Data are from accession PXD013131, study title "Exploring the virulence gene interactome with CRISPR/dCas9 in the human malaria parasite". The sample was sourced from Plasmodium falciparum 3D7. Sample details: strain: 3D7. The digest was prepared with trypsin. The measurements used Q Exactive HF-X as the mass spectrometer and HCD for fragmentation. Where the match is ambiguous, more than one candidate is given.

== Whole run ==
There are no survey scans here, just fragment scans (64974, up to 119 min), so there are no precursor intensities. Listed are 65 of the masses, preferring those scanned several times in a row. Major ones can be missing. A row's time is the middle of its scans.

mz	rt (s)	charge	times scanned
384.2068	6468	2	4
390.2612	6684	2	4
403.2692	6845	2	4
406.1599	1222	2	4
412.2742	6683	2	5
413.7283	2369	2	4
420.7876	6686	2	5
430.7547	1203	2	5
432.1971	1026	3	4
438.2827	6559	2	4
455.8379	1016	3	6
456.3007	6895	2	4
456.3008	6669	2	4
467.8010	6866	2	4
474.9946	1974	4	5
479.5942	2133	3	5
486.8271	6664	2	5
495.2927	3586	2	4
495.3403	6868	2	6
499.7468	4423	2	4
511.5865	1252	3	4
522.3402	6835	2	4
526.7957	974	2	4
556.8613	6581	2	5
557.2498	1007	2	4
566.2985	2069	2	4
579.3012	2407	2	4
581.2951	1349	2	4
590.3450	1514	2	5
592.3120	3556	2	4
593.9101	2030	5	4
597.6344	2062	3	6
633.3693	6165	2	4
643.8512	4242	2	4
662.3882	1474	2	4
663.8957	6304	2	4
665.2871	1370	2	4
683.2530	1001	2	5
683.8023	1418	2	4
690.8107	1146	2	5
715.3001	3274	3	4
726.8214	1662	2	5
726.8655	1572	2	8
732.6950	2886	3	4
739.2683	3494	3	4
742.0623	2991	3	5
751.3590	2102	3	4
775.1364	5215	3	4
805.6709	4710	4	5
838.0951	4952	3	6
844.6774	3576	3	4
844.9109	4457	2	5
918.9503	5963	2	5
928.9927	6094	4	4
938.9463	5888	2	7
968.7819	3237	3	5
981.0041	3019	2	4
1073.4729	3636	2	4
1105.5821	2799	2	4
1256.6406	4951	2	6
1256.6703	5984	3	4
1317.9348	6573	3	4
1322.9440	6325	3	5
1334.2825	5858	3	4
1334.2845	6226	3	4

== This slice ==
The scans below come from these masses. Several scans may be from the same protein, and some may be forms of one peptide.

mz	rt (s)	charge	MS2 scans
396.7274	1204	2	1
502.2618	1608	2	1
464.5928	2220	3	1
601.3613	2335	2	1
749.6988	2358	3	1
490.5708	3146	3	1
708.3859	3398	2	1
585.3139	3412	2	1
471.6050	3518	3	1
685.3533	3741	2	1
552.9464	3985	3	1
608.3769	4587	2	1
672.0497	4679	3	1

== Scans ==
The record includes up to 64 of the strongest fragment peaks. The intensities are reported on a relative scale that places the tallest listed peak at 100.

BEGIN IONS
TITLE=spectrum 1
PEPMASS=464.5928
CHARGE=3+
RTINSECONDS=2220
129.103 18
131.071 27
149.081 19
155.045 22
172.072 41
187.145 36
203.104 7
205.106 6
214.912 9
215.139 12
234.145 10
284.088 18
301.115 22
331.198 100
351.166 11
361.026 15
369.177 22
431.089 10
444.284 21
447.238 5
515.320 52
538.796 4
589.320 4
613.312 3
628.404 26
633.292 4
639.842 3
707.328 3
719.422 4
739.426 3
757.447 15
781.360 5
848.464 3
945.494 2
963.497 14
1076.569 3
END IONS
Top candidate: LTTIDETKELTK, 0.90
From: Calcium-dependent protein kinase 4 (CDPK4, Q8IBS5)
Annotation:
* 719.422 = y6
* 848.464 = y7
* 963.497 = y8
* 1076.569 = y9
* 538.796 = y9^2+
* 589.320 = y10^2+
* 639.842 = y11^2+
* 215.139 = b2
* 129.103 = y1-H2O
* 945.494 = y8-H2O
* 187.145 = a2

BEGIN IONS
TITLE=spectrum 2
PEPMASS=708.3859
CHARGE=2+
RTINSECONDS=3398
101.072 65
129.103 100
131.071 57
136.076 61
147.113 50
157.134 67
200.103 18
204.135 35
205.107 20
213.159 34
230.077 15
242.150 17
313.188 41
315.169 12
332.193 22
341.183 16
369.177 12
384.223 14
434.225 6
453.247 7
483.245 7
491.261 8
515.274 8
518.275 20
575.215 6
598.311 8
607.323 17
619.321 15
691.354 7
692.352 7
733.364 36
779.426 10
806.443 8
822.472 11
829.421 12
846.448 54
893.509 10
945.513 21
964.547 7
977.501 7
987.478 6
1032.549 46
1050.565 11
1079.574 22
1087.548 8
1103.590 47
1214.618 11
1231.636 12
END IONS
Top candidate: ALQASVLNTWQGK, 0.99
From: Fructose-bisphosphate aldolase (FBPA, Q7KQL9)
Annotation:
* 147.113 = y1
* 204.135 = y2
* 332.193 = y3
* 518.275 = y4
* 619.321 = y5
* 733.364 = y6
* 846.448 = y7
* 945.513 = y8
* 1032.549 = y9
* 1103.590 = y10
* 1231.636 = y11
* 313.188 = b3
* 384.223 = b4
* 129.103 = y1-H2O
* 315.169 = y3-NH3
* 829.421 = y7-NH3
* 1214.618 = y11-NH3
* 607.323 = y11-H2O^2+
* 453.247 = b5-H2O
* 157.134 = a2
* 200.103 = internal QA
* 213.159 = internal VL
* 242.150 = internal LQ
* 101.072 = imm. Q

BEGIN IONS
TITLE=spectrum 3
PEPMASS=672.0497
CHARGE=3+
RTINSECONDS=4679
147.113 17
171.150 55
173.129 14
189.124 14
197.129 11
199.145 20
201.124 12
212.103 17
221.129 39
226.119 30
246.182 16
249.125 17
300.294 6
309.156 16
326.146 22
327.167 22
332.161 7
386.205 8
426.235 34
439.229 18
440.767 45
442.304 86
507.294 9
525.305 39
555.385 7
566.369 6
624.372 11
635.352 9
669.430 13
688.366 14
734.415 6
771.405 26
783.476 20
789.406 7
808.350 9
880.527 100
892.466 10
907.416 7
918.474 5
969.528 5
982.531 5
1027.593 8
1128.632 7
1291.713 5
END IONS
Top candidate: VVPQTVVYTFPNNIPVVK, 0.99
From: Uncharacterized protein (PF3D7_1312500, C0H5B0)
Annotation:
* 147.113 = y1
* 246.182 = y2
* 173.129 = y3^2+
* 442.304 = y4
* 555.385 = y5
* 669.430 = y6
* 783.476 = y7
* 880.527 = y8
* 440.767 = y8^2+
* 1027.593 = y9
* 1128.632 = y10
* 1291.713 = y11
* 199.145 = b2
* 525.305 = b5
* 624.372 = b6
* 507.294 = b5-H2O
* 171.150 = a2
* 197.129 = internal VP
* 201.124 = internal TV
* 212.103 = internal PN
* 221.129 = internal TF-CO
* 226.119 = internal PQ
* 249.125 = internal TF
* 309.156 = internal PQT-H2O
* 326.146 = internal PNN
* 327.167 = internal PQT
* 426.235 = internal VPQT
* 439.229 = internal PNNI
* 635.352 = internal PNNIPV
* 688.366 = internal PQTVVY

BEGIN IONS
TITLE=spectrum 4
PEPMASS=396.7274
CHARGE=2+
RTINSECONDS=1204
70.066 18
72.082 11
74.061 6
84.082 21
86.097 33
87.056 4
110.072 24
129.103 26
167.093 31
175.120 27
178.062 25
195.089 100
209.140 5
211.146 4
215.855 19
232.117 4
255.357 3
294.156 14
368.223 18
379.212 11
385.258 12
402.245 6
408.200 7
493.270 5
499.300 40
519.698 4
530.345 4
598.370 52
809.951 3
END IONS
Top candidate: GHVNPLR, 0.99
From: 40S ribosomal protein S26 (PF3D7_0217800, O96258)
Annotation:
* 175.120 = y1
* 385.258 = y3
* 499.300 = y4
* 598.370 = y5
* 368.223 = y6^2+
* 195.089 = b2
* 294.156 = b3
* 408.200 = b4
* 167.093 = a2
* 211.146 = internal PL
* 70.066 = imm. P
* 72.082 = imm. V
* 86.097 = imm. L/I
* 87.056 = imm. N
* 110.072 = imm. H

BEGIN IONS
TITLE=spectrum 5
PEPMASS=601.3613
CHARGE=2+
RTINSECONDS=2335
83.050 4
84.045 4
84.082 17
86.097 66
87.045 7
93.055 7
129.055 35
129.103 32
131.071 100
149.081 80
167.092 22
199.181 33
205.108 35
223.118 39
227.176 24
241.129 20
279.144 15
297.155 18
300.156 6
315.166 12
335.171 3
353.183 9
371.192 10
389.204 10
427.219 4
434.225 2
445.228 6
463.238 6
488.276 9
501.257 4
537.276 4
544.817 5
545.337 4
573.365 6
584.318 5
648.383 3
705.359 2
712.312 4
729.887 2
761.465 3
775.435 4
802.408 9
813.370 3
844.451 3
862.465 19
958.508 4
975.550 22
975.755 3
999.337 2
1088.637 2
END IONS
Top candidate: LLLSTERLEK, 0.99
From: Calcium-dependent protein kinase 4 (CDPK4, Q8IBS5)
Annotation:
* 545.337 = y4
* 775.435 = y6
* 862.465 = y7
* 975.550 = y8
* 488.276 = y8^2+
* 1088.637 = y9
* 544.817 = y9^2+
* 227.176 = b2
* 129.103 = y1-H2O
* 844.451 = y7-H2O
* 958.508 = y8-NH3
* 199.181 = a2
* 84.045 = imm. E-H2O
* 84.082 = imm. K-NH3
* 86.097 = imm. L/I

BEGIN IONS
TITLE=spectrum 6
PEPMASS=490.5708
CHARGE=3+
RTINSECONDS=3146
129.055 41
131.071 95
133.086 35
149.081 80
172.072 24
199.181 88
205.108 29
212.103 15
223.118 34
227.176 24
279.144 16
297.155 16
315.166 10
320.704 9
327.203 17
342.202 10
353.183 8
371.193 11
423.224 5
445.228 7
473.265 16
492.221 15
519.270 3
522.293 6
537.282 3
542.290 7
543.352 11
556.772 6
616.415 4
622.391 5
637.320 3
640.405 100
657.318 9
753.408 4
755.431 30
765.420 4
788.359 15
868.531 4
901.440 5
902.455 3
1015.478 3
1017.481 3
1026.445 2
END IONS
Top candidate: GNVSPNIMDMVHR, 0.90
From: AP2 domain transcription factor AP2-EXP (PF3D7_1466400, Q8IKH2)
Annotation:
* 542.290 = y4
* 657.318 = y5
* 788.359 = y6
* 901.440 = y7
* 1015.478 = y8
* 556.772 = y9^2+
* 172.072 = b2
Likely also present: LLDPPLVSK (2+), giving b2 227.176, b3 342.202, y5 543.352, y6 640.405, y7 755.431

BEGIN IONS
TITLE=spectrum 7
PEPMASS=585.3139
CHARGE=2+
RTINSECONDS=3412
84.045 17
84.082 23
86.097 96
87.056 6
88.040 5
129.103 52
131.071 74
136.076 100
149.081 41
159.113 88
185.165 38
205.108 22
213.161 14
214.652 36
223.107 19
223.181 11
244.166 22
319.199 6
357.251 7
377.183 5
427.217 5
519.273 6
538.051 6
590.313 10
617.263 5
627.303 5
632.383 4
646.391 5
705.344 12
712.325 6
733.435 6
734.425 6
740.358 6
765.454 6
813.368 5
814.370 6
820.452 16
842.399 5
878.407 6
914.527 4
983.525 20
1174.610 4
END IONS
Top candidate: SVYSTFQLPK, 0.90
From: 40S ribosomal protein S26 (PF3D7_0217800, O96258)
Annotation:
* 244.166 = y2
* 357.251 = y3
* 632.383 = y5
* 733.435 = y6
* 820.452 = y7
* 983.525 = y8
* 813.368 = b7
* 129.103 = y1-H2O
* 159.113 = a2
* 377.183 = internal TFQ
* 84.045 = imm. Q-NH3
* 84.082 = imm. K-NH3
* 86.097 = imm. L/I
* 136.076 = imm. Y

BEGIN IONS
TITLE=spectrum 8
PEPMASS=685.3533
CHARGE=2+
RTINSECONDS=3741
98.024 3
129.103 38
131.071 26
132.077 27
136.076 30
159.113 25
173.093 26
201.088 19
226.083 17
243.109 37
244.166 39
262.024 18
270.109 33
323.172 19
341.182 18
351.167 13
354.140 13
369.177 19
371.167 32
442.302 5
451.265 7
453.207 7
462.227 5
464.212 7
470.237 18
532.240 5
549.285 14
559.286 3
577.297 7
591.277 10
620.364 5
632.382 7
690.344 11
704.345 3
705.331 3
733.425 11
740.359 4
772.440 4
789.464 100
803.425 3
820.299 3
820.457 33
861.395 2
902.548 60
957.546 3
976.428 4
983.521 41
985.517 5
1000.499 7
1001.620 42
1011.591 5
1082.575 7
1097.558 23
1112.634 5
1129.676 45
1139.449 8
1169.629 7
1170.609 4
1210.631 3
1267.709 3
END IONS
Against scan 7, the neutral mass is about 200.08 Da heavier. Shared peaks include scan 7's y2, y5, y6, y7 and y8.
Top candidate: EASVYSTFQLPK, 0.99
From: 40S ribosomal protein S26 (PF3D7_0217800, O96258)
Annotation:
* 244.166 = y2
* 632.382 = y5
* 733.425 = y6
* 820.457 = y7
* 983.521 = y8
* 1169.629 = y10
* 201.088 = b2
* 129.103 = y1-H2O
* 803.425 = y7-NH3
* 270.109 = b3-H2O
* 369.177 = b4-H2O
* 532.240 = b5-H2O
* 173.093 = a2
* 464.212 = internal STFQ
* 136.076 = imm. Y

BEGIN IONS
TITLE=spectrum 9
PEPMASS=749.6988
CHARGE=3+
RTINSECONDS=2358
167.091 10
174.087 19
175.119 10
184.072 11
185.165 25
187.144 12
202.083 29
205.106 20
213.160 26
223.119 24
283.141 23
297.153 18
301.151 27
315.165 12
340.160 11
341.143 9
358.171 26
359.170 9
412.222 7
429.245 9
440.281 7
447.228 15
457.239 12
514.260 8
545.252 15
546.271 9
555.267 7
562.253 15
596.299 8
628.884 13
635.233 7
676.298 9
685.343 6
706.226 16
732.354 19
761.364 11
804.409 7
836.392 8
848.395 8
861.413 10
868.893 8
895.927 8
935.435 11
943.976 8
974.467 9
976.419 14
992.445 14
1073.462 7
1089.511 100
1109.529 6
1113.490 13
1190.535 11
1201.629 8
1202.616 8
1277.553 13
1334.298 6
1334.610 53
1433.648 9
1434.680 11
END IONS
Top candidate: NSVGVTANAVGSTPGSSNTFSHR, 0.99
From: Polyadenylate-binding protein-interacting protein 1, putative (PF3D7_1107300, Q8IIS9)
Annotation:
* 175.119 = y1
* 546.271 = y4
* 761.364 = y6
* 848.395 = y7
* 935.435 = y8
* 992.445 = y9
* 1089.511 = y10
* 545.252 = y10^2+
* 1190.535 = y11
* 1334.610 = y13
* 1433.648 = y14
* 895.927 = y18^2+
* 202.083 = b2
* 301.151 = b3
* 358.171 = b4
* 457.239 = b5
* 315.165 = y5-H2O^2+
* 836.392 = y17-H2O^2+
* 184.072 = b2-H2O
* 283.141 = b3-H2O
* 340.160 = b4-H2O
* 341.143 = b4-NH3
* 174.087 = a2
* 429.245 = a5

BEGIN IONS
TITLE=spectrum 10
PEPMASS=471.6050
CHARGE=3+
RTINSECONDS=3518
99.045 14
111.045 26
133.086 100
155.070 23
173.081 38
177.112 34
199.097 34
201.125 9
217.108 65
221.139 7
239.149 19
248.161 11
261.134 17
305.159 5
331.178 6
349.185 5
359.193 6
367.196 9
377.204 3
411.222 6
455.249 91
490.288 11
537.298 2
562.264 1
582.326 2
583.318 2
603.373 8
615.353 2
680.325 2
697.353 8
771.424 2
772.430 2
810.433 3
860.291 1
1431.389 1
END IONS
Top candidate: DLKPENILLETK, 0.90
From: Calcium-dependent protein kinase 4 (CDPK4, Q8IBS5)
Annotation:
* 248.161 = y2
* 377.204 = y3
* 490.288 = y4
* 603.373 = y5
* 697.353 = b6
* 349.185 = b6^2+
* 810.433 = b7
* 359.193 = y3-H2O
* 680.325 = b6-NH3
* 201.125 = a2

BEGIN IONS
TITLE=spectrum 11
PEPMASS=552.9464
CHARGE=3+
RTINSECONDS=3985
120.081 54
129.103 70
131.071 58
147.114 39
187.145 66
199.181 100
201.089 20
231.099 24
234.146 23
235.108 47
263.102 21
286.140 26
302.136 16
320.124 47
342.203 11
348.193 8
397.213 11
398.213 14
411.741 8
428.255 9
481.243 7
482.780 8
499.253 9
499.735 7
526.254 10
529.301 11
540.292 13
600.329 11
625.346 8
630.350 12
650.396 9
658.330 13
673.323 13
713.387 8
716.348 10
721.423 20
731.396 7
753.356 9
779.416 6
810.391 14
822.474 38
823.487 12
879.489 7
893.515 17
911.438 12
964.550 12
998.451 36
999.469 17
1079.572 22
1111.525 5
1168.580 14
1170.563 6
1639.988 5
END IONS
Top candidate: IIDFGLSTHFEYSK, 0.99
From: Calcium-dependent protein kinase 4 (CDPK4, Q8IBS5)
Annotation:
* 147.114 = y1
* 234.146 = y2
* 397.213 = y3
* 526.254 = y4
* 673.323 = y5
* 810.391 = y6
* 911.438 = y7
* 998.451 = y8
* 499.735 = y8^2+
* 1111.525 = y9
* 1168.580 = y10
* 658.330 = y11^2+
* 342.203 = b3
* 129.103 = y1-H2O
* 199.181 = a2
* 320.124 = internal DFG
* 120.081 = imm. F
Likely also present: TLKGETTTEAVDAATAEKVFK (4+), giving b5 529.301, b6 630.350, y5 650.396, b7 731.396, y7 822.474, y8 893.515, y9 964.550, y10 1079.572

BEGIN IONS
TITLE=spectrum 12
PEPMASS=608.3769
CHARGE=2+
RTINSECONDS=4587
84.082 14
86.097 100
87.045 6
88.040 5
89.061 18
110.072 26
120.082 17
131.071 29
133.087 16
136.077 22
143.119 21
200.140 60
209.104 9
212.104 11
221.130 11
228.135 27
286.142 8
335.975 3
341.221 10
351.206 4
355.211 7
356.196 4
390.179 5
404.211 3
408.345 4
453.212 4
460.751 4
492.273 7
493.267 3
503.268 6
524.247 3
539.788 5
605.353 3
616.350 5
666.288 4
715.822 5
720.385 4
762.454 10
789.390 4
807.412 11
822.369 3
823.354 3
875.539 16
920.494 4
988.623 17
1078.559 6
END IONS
Top candidate: NIIIFNQILK, 0.90
From: Serine/threonine-protein phosphatase (PF3D7_1018200, C6S3C9)
Annotation:
* 762.454 = y6
* 875.539 = y7
* 988.623 = y8
* 228.135 = b2
* 341.221 = b3
* 200.140 = a2
* 356.196 = internal NQI
* 390.179 = internal FNQ
* 84.082 = imm. K-NH3
* 86.097 = imm. L/I
* 120.082 = imm. F

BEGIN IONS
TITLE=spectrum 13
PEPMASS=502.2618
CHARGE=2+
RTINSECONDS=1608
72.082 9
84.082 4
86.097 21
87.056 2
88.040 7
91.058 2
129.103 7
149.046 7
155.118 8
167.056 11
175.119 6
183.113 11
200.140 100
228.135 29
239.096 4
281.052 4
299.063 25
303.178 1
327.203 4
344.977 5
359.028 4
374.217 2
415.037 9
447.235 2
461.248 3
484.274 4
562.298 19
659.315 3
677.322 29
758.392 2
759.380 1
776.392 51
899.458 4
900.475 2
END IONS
Top candidate: NIVDTSAQR, 0.99
From: 40S ribosomal protein S26 (PF3D7_0217800, O96258)
Annotation:
* 175.119 = y1
* 303.178 = y2
* 374.217 = y3
* 461.248 = y4
* 562.298 = y5
* 677.322 = y6
* 776.392 = y7
* 228.135 = b2
* 327.203 = b3
* 659.315 = y6-H2O
* 87.056 = a1
* 200.140 = a2
* 72.082 = imm. V
* 86.097 = imm. L/I
* 88.040 = imm. D

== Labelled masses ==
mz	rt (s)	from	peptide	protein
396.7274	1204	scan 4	GHVNPLR	40S ribosomal protein S26 (O96258)
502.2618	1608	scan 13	NIVDTSAQR	40S ribosomal protein S26 (O96258)
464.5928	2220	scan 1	LTTIDETKELTK	CDPK4
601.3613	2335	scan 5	LLLSTERLEK	CDPK4
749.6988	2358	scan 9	NSVGVTANAVGSTPGSSNTFSHR	Polyadenylate-binding protein-interacting protein 1, putative (Q8IIS9)
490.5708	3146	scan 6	GNVSPNIMDMVHR	AP2 domain transcription factor AP2-EXP (Q8IKH2)
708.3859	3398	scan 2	ALQASVLNTWQGK	FBPA
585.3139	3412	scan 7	SVYSTFQLPK	40S ribosomal protein S26 (O96258)
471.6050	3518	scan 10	DLKPENILLETK	CDPK4
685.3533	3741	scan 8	EASVYSTFQLPK	40S ribosomal protein S26 (O96258)
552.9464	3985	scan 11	IIDFGLSTHFEYSK	CDPK4
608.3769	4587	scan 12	NIIIFNQILK	Serine/threonine-protein phosphatase (C6S3C9)
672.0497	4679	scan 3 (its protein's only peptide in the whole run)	VVPQTVVYTFPNNIPVVK	Uncharacterized protein (C0H5B0) (rests on one peptide)

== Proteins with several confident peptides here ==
- Scans 1, 5, 10 and 11: 4 peptides of Calcium-dependent protein kinase 4 (CDPK4, Q8IBS5). These scans cover residues 193-204, 213-226, 372-383 and 457-466 of its 528 residues.
- Scans 4, 7, 8 and 13: 4 peptides of 40S ribosomal protein S26 (PF3D7_0217800, O96258). These scans cover residues 16-22, 43-51 and 55-66 of its 107 residues.